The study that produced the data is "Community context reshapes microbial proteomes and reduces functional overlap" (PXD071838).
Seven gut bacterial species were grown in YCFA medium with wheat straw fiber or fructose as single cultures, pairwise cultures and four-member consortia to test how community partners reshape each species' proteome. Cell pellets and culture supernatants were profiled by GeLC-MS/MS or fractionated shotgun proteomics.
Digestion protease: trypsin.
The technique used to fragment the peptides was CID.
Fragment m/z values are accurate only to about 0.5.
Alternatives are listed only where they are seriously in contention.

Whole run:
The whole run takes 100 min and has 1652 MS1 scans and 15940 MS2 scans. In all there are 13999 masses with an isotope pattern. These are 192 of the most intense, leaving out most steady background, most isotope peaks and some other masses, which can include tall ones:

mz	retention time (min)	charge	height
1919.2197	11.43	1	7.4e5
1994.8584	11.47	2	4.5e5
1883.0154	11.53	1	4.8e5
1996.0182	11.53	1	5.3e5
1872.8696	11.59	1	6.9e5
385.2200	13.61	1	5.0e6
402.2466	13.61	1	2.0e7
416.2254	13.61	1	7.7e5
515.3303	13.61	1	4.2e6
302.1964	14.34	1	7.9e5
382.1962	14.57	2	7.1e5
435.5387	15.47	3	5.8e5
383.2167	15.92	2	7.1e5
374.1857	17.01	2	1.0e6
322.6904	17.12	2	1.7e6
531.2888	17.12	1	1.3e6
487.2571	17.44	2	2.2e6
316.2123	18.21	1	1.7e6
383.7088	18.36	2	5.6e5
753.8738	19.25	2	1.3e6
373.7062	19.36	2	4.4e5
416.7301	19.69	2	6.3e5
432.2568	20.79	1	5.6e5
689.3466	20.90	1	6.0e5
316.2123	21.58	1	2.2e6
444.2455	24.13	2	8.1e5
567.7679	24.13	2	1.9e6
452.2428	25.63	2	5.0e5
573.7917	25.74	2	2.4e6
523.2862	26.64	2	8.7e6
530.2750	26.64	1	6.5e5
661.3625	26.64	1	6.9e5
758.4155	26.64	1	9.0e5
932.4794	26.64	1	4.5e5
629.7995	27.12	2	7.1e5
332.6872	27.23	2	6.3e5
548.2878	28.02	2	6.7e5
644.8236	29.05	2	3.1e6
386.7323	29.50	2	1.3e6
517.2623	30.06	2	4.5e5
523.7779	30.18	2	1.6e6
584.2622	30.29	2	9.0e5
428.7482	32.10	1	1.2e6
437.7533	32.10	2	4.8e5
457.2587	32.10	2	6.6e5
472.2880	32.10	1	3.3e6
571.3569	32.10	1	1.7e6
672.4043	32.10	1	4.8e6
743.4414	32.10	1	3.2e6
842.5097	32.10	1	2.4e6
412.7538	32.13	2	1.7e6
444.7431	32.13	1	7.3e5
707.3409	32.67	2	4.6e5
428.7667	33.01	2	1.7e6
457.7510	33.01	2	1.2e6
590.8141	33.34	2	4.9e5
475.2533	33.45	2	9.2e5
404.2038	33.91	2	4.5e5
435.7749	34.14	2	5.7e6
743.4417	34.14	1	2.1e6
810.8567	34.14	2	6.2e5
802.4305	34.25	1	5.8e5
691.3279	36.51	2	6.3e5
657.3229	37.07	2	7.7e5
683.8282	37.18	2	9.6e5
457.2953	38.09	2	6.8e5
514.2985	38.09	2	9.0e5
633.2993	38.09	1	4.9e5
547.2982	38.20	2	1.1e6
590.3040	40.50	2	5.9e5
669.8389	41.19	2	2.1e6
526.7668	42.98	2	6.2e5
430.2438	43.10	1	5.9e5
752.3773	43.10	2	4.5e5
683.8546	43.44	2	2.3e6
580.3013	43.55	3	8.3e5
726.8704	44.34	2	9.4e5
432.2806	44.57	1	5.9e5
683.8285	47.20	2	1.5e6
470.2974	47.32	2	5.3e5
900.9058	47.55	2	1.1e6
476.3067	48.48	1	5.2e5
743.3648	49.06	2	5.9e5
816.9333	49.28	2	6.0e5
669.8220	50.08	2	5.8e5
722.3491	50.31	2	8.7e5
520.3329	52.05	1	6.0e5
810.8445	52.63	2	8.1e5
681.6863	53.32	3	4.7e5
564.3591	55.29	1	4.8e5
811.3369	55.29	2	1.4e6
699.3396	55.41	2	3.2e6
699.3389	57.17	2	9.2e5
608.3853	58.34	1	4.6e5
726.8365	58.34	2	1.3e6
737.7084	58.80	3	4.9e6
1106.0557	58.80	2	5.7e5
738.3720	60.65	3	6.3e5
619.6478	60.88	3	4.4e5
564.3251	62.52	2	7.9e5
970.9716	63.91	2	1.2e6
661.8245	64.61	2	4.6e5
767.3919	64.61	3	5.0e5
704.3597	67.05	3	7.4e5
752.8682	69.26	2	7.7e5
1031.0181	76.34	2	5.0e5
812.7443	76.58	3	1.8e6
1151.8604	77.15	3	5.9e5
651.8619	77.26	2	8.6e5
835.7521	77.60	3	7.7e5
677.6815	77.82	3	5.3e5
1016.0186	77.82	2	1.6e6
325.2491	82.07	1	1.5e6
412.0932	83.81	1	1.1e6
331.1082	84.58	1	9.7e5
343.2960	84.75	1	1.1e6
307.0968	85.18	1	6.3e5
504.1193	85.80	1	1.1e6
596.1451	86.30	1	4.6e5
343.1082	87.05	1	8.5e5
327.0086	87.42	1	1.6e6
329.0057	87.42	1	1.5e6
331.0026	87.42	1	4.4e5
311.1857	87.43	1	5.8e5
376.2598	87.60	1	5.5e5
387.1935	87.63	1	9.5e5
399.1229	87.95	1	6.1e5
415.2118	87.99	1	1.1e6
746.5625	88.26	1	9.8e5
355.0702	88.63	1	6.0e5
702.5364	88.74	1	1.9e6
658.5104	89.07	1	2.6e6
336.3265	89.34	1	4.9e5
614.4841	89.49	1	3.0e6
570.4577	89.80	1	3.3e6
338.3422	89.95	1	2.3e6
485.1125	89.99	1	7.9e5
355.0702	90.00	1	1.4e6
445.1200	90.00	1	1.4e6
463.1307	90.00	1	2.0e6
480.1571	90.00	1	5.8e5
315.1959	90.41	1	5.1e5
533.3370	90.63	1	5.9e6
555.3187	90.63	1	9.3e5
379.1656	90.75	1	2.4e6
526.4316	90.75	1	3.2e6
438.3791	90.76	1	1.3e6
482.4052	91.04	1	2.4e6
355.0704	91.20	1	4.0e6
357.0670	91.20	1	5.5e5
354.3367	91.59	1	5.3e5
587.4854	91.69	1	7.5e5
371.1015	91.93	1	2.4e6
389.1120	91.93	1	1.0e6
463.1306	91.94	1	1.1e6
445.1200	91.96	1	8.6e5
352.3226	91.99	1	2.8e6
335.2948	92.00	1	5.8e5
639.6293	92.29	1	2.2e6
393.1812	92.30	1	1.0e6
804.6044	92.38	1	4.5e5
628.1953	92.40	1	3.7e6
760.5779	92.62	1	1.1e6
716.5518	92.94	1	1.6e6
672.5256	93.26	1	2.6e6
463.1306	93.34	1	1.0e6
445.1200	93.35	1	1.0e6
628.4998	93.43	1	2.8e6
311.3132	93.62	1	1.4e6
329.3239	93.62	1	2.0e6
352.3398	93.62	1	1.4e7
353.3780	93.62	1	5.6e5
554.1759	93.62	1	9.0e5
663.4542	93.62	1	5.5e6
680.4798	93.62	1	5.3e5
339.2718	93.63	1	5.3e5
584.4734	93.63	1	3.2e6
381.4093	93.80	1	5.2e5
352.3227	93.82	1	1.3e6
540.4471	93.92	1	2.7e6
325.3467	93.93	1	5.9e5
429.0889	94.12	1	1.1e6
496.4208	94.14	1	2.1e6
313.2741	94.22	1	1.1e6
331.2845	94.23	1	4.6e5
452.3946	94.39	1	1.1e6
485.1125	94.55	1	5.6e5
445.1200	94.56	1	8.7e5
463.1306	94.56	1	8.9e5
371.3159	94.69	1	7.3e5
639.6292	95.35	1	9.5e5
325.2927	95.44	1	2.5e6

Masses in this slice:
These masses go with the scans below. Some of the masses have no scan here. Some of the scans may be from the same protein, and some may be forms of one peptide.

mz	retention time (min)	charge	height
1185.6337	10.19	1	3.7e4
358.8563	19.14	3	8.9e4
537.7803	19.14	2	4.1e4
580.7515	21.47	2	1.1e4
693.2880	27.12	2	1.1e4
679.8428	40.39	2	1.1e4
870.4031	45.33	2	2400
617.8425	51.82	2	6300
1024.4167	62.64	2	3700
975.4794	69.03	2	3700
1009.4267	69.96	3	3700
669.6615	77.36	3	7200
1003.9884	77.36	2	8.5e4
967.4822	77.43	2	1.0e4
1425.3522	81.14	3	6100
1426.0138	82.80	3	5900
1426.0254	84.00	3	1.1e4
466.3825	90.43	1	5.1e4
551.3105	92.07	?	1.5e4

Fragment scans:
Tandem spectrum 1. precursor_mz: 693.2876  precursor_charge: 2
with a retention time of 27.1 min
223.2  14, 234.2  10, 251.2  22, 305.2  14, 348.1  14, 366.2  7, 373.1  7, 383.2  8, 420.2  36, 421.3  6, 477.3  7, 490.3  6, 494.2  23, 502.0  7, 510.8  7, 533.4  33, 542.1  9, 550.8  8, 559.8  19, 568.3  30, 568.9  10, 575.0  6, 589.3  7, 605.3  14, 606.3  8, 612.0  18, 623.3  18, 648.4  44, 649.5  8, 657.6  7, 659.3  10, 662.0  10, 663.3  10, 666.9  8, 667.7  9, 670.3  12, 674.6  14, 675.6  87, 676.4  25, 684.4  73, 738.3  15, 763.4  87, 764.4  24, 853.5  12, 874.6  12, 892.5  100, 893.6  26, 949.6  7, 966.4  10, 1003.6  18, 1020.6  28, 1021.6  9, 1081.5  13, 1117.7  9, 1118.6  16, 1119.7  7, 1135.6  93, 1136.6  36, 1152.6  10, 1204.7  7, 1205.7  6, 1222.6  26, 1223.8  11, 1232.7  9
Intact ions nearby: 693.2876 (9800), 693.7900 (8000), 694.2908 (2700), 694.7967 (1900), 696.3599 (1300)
Annotated peaks:
y2 +SK	234.2
y3 +A	305.2
y4 +D	420.2
y5 +L	533.4
y6 +D	648.4
y7 +D	763.4
y8 +E	892.5
y9 +Q	1020.6
y9^2	510.8
y10 +D	1135.6
y10^2	568.3
y11 +S	1222.6
y11^2	612.0
b2 +YS	251.2
b3 +D	366.2
b4 +Q	494.2
b5 +E	623.3
b6 +D	738.3
b7 +D	853.5
b8 +L	966.4
b9 +D	1081.5
b10 +A	1152.6
y9-18^2	502.0
y11-18	1204.7
b3-18	348.1
b4-17	477.3
b5-18	605.3
a2	223.2
p-18^2	684.4
y4 M+1	421.3
y6 M+1	649.5
y7 M+1	764.4
y8 M+1	893.6
y9 M+1	1021.6
y10 M+1	1136.6
y11-18 M+1	1205.7
y11 M+1	1223.8
Ranking:
* YSDQEDDLDASK, almost certain, 99%

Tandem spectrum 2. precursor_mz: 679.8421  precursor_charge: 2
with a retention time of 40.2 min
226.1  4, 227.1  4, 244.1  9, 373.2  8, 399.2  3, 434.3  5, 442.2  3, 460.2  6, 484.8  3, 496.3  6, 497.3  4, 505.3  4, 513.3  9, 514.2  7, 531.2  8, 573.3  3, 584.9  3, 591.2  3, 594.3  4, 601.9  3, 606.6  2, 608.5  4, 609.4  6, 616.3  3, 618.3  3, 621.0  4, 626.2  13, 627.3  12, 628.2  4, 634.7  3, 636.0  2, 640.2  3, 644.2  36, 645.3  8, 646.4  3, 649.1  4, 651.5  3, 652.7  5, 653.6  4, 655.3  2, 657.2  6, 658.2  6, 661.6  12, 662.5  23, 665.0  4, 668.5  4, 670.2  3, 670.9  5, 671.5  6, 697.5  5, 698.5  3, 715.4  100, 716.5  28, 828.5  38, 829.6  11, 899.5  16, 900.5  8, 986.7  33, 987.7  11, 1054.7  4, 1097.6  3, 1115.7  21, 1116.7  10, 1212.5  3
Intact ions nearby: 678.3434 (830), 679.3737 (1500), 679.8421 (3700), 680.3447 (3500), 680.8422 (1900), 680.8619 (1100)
Annotated peaks:
y4	434.3
y5 +A	505.3
y7 +PL	715.4
y8 +L	828.5
y9 +A	899.5
y10 +S	986.7
y11 +E	1115.7
b2 +NE	244.1
b3 +E	373.2
b4 +S	460.2
b5 +A	531.2
b6 +L	644.2
b10	1054.7
b12 +GT	1212.5
y7-18	697.5
y11-18	1097.6
b2-18	226.1
b4-18	442.2
b5-18	513.3
b6-18	626.2
a6	616.3
p-18^2	670.9
b6 M+1	645.3
y7 M+1	716.5
y8 M+1	829.6
y9 M+1	900.5
y10 M+1	987.7
y11 M+1	1116.7
Ranking:
* NEESALPLAEGTK, almost certain, 99%

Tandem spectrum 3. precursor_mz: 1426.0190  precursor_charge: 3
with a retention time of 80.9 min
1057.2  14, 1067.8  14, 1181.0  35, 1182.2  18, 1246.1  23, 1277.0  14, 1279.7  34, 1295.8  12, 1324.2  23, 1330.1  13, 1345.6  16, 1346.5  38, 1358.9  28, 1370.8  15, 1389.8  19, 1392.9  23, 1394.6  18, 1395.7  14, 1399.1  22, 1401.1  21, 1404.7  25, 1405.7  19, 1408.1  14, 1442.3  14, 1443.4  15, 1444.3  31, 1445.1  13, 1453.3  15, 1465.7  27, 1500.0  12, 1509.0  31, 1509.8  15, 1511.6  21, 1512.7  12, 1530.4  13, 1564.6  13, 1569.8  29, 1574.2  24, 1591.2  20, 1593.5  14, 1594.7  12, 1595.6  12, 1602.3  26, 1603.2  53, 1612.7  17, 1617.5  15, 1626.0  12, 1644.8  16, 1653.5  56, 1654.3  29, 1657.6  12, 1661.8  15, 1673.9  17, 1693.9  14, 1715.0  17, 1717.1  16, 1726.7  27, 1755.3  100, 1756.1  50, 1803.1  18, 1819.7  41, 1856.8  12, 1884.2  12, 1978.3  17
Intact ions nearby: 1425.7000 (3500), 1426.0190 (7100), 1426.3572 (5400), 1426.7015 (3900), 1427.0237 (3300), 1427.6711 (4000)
Annotated peaks:
y9	1067.8
y11 +VI	1279.7
y12 +L	1392.9
y21^2	1246.1
y22^2 +V	1295.8
y23^2 +T	1346.5
y25^2 +DV	1453.3
y27^2 +EL	1574.2
y28^2 +G	1603.2
y29^2 +T	1653.5
y31^2 +GF	1755.3
y32^2 +E	1819.7
b13	1370.8
b26^2	1442.3
Ranking:
* ISSYGEEGFTGELDVTVEFTFTDN[Deamidated]NELVIEYLATTNKK via the M+1 peak, about even, 45%
* ISSYGEEGFTGELDVTVEFTFTDNN[Deamidated]ELVIEYLATTNKK via the M+1 peak, about even, 40%

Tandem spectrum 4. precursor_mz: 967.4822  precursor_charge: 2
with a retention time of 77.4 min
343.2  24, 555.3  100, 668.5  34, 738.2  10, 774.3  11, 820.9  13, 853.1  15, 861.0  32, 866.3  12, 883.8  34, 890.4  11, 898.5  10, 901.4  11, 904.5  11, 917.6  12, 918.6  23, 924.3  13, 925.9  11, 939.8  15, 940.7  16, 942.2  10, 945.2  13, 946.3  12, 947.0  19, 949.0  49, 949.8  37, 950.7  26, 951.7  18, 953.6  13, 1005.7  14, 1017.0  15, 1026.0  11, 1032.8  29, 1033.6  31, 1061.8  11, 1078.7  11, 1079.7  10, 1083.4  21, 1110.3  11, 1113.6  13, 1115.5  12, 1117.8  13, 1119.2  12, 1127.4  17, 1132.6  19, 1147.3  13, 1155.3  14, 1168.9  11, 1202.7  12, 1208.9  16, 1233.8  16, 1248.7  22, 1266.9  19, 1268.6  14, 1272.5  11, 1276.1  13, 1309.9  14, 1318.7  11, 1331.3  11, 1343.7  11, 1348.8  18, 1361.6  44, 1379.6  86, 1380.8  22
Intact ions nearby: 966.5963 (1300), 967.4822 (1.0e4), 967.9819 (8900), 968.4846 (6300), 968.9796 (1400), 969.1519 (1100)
Annotated peaks:
y3 +PAR	343.2
y5 +PD	555.3
y6 +I	668.5
y8 +SY	918.6
y9 +D	1033.6
y10 +V	1132.6
y11 +T	1233.8
y12 +D	1348.8
b12	1379.6
b11-18	1248.7
b12-18	1361.6
b8 or y8-17	901.4
b12 M+1	1380.8
Ranking:
* IVELMDTVDSYIPDPAR, almost certain, 99%

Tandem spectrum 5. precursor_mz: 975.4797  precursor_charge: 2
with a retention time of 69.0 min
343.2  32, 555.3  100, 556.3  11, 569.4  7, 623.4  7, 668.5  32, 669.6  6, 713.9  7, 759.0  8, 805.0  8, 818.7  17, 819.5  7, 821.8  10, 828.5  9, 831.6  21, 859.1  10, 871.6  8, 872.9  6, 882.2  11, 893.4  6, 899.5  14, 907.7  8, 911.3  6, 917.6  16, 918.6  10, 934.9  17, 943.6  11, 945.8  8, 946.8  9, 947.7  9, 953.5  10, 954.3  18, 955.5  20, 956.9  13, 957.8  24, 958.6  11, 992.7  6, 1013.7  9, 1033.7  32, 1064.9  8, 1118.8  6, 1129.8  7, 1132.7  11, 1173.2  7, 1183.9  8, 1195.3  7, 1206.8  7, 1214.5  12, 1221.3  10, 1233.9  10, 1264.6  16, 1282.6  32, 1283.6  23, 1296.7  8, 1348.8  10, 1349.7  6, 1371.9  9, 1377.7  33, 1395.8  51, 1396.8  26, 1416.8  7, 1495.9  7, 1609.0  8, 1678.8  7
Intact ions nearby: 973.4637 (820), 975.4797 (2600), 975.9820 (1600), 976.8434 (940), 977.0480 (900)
Compared with scan 4, this peptide measures about 15.99 Da heavier. The peaks in common include scan 4's y3, y5, y6, y9, y10, y11 and y12. Shifted by that mass: that scan's b12 to 1395.8.
Annotated peaks:
y3 +PAR	343.2
y5 +PD	555.3
y6 +I	668.5
y7 +Y	831.6
y9 +DS	1033.7
y10 +V	1132.7
y11 +T	1233.9
y12 +D	1348.8
y13 +M[Oxidation]	1495.9
y14 +L	1609.0
y14^2	805.0
b7	818.7
b8 +V	917.6
b11 +DSY	1282.6
b12 +I	1395.8
b8-18	899.5
b11-18	1264.6
b12-18	1377.7
y5 M+1	556.3
y6 M+1	669.6
b7 M+1	819.5
b11 M+1	1283.6
y12 M+1	1349.7
b12 M+1	1396.8
Ranking:
* IVELM[Oxidation]DTVDSYIPDPAR, almost certain, 99%

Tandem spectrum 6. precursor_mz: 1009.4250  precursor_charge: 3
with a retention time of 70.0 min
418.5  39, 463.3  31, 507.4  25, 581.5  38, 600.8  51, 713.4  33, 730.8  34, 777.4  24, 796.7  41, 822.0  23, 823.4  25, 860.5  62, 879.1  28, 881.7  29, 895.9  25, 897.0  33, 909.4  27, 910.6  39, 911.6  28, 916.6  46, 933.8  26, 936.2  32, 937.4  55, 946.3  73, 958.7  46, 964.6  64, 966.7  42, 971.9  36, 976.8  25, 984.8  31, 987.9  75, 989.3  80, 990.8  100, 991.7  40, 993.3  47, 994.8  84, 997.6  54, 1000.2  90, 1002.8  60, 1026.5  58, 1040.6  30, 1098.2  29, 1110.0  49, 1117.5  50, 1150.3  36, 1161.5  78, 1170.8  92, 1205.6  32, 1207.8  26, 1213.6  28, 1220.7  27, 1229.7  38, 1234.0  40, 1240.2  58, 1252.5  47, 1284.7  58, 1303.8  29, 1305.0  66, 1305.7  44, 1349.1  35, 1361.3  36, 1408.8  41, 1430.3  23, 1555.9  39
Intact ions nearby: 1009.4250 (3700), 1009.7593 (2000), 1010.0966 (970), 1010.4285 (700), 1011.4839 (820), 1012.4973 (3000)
Annotated peaks:
y9	881.7
y18^2	946.3
b26^2	1305.0
Ranking:
* SGGEGADLPTSYDGEDTFSEEGMFGASGVR via the M+1 peak, about even, 45%

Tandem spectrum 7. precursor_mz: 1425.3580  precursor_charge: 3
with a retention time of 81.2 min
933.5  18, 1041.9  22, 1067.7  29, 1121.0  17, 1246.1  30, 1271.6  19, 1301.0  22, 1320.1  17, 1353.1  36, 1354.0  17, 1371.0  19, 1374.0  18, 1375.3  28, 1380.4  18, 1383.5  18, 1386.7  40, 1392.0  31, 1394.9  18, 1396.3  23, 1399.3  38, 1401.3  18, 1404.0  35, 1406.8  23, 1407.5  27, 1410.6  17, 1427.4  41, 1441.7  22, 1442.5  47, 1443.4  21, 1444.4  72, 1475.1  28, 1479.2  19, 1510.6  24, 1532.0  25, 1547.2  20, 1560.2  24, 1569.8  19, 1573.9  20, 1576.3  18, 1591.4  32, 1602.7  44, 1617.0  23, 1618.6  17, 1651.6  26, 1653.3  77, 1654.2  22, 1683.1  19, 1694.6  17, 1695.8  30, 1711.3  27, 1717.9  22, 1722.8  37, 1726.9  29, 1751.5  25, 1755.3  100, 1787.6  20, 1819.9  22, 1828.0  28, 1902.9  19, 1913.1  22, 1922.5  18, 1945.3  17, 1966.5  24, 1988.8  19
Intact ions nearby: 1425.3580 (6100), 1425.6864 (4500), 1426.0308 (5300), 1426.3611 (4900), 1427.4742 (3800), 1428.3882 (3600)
Annotated peaks:
y9	1067.7
y21^2	1246.1
y27^2	1573.9
y28^2 +G	1602.7
y29^2 +T	1653.3
y30^2 +F	1726.9
y31^2 +G	1755.3
b24^2	1320.1
b26^2 +NE	1441.7
Ranking:
* ISSYGEEGFTGELDVTVEFTFTDNNELVIEYLATTNKK, highly likely, 90%

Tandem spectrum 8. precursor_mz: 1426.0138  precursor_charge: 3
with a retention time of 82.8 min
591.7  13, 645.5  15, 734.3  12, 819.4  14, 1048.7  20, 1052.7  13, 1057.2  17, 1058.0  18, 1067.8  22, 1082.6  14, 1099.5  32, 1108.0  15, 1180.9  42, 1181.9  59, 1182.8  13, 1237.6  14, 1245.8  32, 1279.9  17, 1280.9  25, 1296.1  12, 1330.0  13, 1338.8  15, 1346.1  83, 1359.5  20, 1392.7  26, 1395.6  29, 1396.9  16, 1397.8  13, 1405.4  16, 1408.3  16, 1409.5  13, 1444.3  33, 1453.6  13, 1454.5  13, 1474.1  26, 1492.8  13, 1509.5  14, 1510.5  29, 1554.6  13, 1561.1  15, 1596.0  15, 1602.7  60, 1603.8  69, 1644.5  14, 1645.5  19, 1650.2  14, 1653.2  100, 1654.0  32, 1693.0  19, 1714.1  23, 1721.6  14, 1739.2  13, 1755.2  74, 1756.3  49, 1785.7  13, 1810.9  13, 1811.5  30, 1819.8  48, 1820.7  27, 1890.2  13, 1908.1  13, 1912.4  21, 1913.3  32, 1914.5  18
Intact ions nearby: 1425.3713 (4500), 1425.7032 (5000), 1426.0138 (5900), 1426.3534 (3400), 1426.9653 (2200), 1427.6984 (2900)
Annotated peaks:
y5	591.7
y9	1067.8
y10 +I	1180.9
y11 +V	1279.9
y12 +L	1392.7
y14^2 +N[Deamidated]E	819.4
y18^2	1058.0
y19^2 +T	1108.0
y20^2 +F	1181.9
y22^2 +VE	1296.1
y23^2 +T	1346.1
y25^2 +DV	1453.6
y28^2 +GEL	1602.7
y29^2 +T	1653.2
y31^2 +GF	1755.2
y32^2 +E	1819.8
y34^2 +GE	1913.3
y6-17	645.5
y19-18^2	1099.5
y29-18^2	1644.5
b29-18^2	1596.0
Ranking:
* ISSYGEEGFTGELDVTVEFTFTDNN[Deamidated]ELVIEYLATTNKK via the M+1 peak, less likely, 35%
* ISSYGEEGFTGELDVTVEFTFTDN[Deamidated]NELVIEYLATTNKK via the M+1 peak, less likely, 30%

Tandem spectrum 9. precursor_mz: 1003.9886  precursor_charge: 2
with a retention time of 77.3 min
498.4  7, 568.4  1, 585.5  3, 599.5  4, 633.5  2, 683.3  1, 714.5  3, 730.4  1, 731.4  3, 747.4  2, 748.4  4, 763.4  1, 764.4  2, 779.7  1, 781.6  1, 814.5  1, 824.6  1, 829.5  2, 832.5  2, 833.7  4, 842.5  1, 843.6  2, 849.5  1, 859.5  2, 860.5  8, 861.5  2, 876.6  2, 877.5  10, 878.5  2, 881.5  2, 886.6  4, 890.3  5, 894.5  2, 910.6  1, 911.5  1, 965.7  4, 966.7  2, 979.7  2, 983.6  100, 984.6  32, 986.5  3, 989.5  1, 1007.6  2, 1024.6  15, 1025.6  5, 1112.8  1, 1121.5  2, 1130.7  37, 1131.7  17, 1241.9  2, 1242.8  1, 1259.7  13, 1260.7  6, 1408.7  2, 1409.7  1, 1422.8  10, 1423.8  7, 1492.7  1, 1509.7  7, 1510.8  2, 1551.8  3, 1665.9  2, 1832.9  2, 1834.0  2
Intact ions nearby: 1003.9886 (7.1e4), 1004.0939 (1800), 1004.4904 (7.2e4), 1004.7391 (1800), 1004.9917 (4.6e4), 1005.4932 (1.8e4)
Annotated peaks:
y4	498.4
y5 +T	599.5
y6 +D	714.5
y7 +D	829.5
y8 +G	886.6
y9 +P	983.6
y10 +F	1130.7
y11 +E	1259.7
y12 +Y	1422.8
y13 +E	1551.8
y14^2 +N	833.7
y15^2 +L	890.3
b5	585.5
b6 +Y	748.4
b7 +E	877.5
b8 +F	1024.6
b13	1509.7
b16 +PII	1832.9
y9-18	965.7
b5-17	568.4
b6-17	731.4
b7-18	859.5
b7-17	860.5
b7-17 M+1	861.5
b7 M+1	878.5
y9-18 M+1	966.7
y9 M+1	984.6
b8 M+1	1025.6
y10 M+1	1131.7
y11 M+1	1260.7
y12 M+1	1423.8
b13 M+1	1510.8
b16 M+1	1834.0
Ranking:
* DLLNEYEFPGDDTPIIR, almost certain, 99%

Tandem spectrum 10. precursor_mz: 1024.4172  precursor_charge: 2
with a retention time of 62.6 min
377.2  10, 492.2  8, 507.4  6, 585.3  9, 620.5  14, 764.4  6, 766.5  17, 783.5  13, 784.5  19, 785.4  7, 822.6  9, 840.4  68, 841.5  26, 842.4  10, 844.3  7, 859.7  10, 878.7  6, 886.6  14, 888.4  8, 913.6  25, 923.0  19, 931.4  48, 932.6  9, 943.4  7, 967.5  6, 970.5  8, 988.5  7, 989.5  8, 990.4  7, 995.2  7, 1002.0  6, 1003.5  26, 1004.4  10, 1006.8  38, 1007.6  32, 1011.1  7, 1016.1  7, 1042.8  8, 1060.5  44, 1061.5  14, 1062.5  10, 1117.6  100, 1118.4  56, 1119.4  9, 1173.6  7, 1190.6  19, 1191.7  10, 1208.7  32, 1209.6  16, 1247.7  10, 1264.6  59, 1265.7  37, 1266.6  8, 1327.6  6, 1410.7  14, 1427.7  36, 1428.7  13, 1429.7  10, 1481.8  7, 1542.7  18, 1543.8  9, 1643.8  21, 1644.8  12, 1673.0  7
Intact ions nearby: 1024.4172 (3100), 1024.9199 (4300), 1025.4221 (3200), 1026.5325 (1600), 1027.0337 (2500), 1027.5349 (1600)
Annotated peaks:
y4	492.2
y5 +Q	620.5
y6 +Y	783.5
y7 +G	840.4
y8 +Y	1003.5
y9 +G	1060.5
y10 +G	1117.6
y11 +F	1264.6
y12 +Y	1427.7
y13 +D	1542.7
y14 +T	1643.8
y14^2	822.6
b7	784.5
b8 +F	931.4
b9 +G	988.5
b11 +GY	1208.7
b8-18	913.6
b9-18	970.5
b11-18	1190.6
y3 or a4	377.2
b7-18 or y6-17	766.5
b12-18 or y11-17	1247.7
b13-18 or y12-17	1410.7
b7 M+1	785.4
y7 M+1	841.5
y8 M+1	1004.4
y9 M+1	1061.5
y10 M+1	1118.4
b11-18 M+1	1191.7
b11 M+1	1209.6
y13 M+1	1543.8
y14 M+1	1644.8
Ranking:
* GFAETDYFGGYGYQDSDR, almost certain, 99%

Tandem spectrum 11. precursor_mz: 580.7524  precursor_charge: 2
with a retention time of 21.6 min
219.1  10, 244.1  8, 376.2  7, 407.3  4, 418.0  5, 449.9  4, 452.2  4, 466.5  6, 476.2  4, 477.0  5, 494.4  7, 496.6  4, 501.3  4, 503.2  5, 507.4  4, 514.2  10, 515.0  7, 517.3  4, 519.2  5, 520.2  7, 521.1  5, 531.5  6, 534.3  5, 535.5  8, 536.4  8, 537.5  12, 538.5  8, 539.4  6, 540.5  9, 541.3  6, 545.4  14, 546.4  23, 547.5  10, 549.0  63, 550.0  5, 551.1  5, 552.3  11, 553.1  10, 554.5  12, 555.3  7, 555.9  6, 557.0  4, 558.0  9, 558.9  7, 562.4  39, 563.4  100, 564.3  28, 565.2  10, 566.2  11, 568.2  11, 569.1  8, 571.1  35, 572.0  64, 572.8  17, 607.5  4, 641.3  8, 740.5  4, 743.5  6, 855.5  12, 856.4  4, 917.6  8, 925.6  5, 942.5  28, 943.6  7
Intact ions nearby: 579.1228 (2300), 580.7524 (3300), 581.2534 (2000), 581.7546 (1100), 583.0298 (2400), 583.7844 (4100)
Annotated peaks:
y2 +PK	244.1
y3 +Y	407.3
y4 +S	494.4
y5 +M[Oxidation]	641.3
y6 +V	740.5
y7 +D	855.5
y8 +S	942.5
b2 +M[Oxidation]A	219.1
b5 +SDV	520.2
b8 +M[Oxidation]SY	917.6
p-18^2	572.0
y7 M+1	856.4
y8 M+1	943.6
Ranking:
* M[Oxidation]ASDVM[Oxidation]SYPK, almost certain, 99%

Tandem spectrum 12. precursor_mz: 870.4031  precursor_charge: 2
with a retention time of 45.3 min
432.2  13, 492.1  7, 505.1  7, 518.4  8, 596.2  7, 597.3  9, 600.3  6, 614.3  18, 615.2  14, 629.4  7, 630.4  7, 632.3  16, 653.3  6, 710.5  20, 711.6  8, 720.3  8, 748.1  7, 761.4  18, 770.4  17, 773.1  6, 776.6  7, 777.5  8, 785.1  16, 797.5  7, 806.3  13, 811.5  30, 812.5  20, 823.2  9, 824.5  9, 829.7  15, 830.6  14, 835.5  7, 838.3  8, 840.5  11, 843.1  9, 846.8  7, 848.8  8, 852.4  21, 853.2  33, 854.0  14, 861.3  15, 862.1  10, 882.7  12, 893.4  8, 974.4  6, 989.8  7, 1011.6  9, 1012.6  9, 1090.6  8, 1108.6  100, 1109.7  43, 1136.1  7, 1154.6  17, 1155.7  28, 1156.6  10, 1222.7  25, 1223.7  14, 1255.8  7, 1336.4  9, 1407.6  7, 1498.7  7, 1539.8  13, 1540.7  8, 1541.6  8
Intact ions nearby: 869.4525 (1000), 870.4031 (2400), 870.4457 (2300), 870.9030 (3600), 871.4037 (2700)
Annotated peaks:
y4	432.2
y6 +YD	710.5
y7 +T	811.5
y8 +A	882.7
y9 +E	1011.6
y10 +P	1108.6
y11 +N	1222.7
y14 +DSD	1539.8
y14^2	770.4
b5	518.4
b6 +N	632.3
y10-18	1090.6
y13-17	1407.6
y14-18^2	761.4
b6-18	614.3
p-18^2	861.3
y6 M+1	711.6
y7 M+1	812.5
y10 M+1	1109.7
y11 M+1	1223.7
y14 M+1	1540.7
Ranking:
* TVDSDNPEATYDTLAK, almost certain, 99%

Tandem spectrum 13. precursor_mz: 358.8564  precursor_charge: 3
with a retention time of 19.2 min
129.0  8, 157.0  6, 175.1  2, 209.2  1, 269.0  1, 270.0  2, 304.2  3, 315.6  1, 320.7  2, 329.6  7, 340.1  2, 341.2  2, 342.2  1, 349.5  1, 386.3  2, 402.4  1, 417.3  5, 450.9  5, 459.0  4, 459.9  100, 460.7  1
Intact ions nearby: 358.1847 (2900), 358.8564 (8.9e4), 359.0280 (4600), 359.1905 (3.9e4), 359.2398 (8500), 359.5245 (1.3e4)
Annotated peaks:
y1 +R	175.1
y2 +E	304.2
y3 +I	417.3
y7^2	459.9
y8^3 +V	340.1
b6^2	329.6
b6-18^2	320.7
a2	129.0
Ranking:
* GVDRTEIER, almost certain, 99%

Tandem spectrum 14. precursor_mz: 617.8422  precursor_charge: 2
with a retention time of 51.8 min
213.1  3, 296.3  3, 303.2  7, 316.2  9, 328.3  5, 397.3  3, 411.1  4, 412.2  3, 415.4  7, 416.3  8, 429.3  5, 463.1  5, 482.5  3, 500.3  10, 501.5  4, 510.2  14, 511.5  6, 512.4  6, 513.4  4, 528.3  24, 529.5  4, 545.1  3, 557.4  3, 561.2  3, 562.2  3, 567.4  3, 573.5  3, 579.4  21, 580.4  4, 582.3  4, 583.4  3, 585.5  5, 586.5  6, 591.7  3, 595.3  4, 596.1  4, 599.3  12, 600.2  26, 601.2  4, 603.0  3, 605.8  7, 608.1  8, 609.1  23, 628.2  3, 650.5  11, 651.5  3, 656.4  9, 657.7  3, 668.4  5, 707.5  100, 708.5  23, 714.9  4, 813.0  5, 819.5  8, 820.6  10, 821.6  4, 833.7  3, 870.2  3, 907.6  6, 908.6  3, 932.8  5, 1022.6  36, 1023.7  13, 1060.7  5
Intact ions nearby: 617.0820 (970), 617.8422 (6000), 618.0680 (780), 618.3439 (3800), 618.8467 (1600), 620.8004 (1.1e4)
Annotated peaks:
y2 +QR	303.2
y3 +I	416.3
y4 +Y	579.4
y5 +A	650.5
y6 +G	707.5
y7 +L	820.6
y8 +S	907.6
y9 +D	1022.6
b3 +IVD	328.3
b4 +S	415.4
b5 +L	528.3
b6 +G	585.5
b7 +A	656.4
b8 +Y	819.5
b10 +IQ	1060.7
b4-18	397.3
b6-18	567.4
p-18^2	609.1
b5 M+1	529.5
y4 M+1	580.4
y5 M+1	651.5
y6 M+1	708.5
y7 M+1	821.6
y8 M+1	908.6
y9 M+1	1023.7
Ranking:
* IVDSLGAYIQR, almost certain, 99%

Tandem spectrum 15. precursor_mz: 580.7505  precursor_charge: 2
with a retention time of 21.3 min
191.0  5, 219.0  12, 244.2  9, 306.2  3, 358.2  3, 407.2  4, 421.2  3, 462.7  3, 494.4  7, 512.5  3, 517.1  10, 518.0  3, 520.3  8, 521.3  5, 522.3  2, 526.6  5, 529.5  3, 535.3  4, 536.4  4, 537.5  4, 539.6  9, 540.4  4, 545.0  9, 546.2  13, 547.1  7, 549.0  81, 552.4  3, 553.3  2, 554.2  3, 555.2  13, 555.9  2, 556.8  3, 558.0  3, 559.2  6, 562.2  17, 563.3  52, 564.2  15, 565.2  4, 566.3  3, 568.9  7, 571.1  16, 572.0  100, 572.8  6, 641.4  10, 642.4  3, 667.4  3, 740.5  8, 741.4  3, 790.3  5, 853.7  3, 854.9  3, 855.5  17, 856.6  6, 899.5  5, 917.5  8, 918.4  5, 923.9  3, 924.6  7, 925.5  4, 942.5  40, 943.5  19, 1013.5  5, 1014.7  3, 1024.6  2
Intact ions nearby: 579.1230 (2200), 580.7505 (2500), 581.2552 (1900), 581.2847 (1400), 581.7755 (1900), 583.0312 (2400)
The same precursor as scan 11 and at about the same time. Shared peaks include scan 11's b8, y2, y3, y4, y5, y6, y7 and y8.
Annotated peaks:
y2 +PK	244.2
y3 +Y	407.2
y4 +S	494.4
y5 +M[Oxidation]	641.4
y6 +V	740.5
y7 +D	855.5
y8 +S	942.5
y9 +A	1013.5
b2 +M[Oxidation]A	219.0
b3 +S	306.2
b4 +D	421.2
b5 +V	520.3
b6 +M[Oxidation]	667.4
b8 +SY	917.5
y8-18	924.6
b8-18	899.5
p-18^2	572.0
y5 M+1	642.4
y6 M+1	741.4
y7 M+1	856.6
b8 M+1	918.4
y8 M+1	943.5
y9 M+1	1014.7
Ranking:
* M[Oxidation]ASDVM[Oxidation]SYPK, almost certain, 99%

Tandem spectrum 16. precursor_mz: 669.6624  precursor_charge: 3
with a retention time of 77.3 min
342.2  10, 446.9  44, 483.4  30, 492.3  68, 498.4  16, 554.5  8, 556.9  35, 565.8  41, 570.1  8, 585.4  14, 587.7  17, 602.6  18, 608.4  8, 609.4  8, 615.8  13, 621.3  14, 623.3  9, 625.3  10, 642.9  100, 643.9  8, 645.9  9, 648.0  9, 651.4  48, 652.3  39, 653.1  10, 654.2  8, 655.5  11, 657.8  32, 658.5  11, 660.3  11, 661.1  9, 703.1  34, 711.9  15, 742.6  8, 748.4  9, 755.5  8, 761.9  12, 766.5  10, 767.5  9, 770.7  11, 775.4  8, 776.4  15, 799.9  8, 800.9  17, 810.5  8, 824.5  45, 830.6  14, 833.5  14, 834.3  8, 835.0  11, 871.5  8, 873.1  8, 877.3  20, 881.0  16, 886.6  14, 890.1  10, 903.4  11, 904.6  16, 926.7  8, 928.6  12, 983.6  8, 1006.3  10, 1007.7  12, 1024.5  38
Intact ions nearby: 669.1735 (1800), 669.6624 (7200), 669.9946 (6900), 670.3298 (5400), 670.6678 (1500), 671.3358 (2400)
Same neutral mass as scan 9, at another charge and at about the same time. The peaks in common include scan 9's b6, b7, b8, y4, y8, y9, y14^2 and y15^2.
Annotated peaks:
y4	498.4
y8	886.6
y9 +P	983.6
y9^2	492.3
y10^2 +F	565.8
y12^2 +YE	711.9
y13^2 +E	776.4
y14^2 +N	833.5
y15^2 +L	890.1
b3 +DLL	342.2
b5 +NE	585.4
b6 +Y	748.4
b7 +E	877.3
b8 +F	1024.5
b13^2	755.5
Ranking:
* DLLNEYEFPGDDTPIIR, almost certain, 99%

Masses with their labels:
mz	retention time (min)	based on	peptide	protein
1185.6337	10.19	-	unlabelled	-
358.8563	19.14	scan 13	GVDRTEIER	tuf
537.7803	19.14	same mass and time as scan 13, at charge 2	GVDRTEIER	tuf
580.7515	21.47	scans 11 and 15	M[Oxidation]ASDVM[Oxidation]SYPK	Multiple sugar transport system permease protein (A0A1M6F7X7)
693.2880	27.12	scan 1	YSDQEDDLDASK	Beta-glucosidase (A0A1M5TY94)
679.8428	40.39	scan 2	NEESALPLAEGTK	Beta-glucosidase (A0A1M5TY94)
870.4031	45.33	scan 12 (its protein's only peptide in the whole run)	TVDSDNPEATYDTLAK	clpB (rests on one peptide)
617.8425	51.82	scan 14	IVDSLGAYIQR	Multiple sugar transport system permease protein (A0A1M6F7X7)
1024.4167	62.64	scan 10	GFAETDYFGGYGYQDSDR	Beta-glucosidase (A0A1M5TY94)
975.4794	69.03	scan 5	IVELM[Oxidation]DTVDSYIPDPAR	tuf
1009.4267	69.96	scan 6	SGGEGADLPTSYDGEDTFSEEGMFGASGVR via the M+1 peak (only a guess)	Beta-glucosidase (A0A1M5TY94), if the peptide is right
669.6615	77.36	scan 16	DLLNEYEFPGDDTPIIR	tuf
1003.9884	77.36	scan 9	DLLNEYEFPGDDTPIIR	tuf
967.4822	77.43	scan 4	IVELMDTVDSYIPDPAR	tuf
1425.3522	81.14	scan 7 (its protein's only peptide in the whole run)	ISSYGEEGFTGELDVTVEFTFTDNNELVIEYLATTNKK	Aldose 1-epimerase (A0A1M7JJE0) (rests on one peptide)
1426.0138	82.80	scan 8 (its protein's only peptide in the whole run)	ISSYGEEGFTGELDVTVEFTFTDNN[Deamidated]ELVIEYLATTNKK via the M+1 peak (only a guess)	Aldose 1-epimerase (A0A1M7JJE0), if the peptide is right (rests on one peptide)
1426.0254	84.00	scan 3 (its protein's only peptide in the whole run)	ISSYGEEGFTGELDVTVEFTFTDN[Deamidated]NELVIEYLATTNKK via the M+1 peak (uncertain)	Aldose 1-epimerase (A0A1M7JJE0) (rests on one peptide)
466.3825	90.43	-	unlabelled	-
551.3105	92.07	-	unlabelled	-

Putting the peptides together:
- Scans 1, 2 and 10: 3 peptides of Beta-glucosidase (SAMN02745229_00661, A0A1M5TY94, Butyrivibrio fibrisolvens). These scans cover residues 110-122, 249-260 and 857-874 of its 974 residues. Scan 6 may belong here too.
- Scans 4, 5, 9, 13 and 16: 3 peptides of Elongation factor Tu (tuf, A0A1M5ZS90, Butyrivibrio fibrisolvens). These scans cover residues 156-172, 190-206 and 283-291 of its 396 residues.
- Scans 11, 14 and 15: 2 peptides of Multiple sugar transport system permease protein (SAMN02745229_03865, A0A1M6F7X7, Butyrivibrio fibrisolvens). These scans cover residues 85-94 and 273-283 of its 333 residues.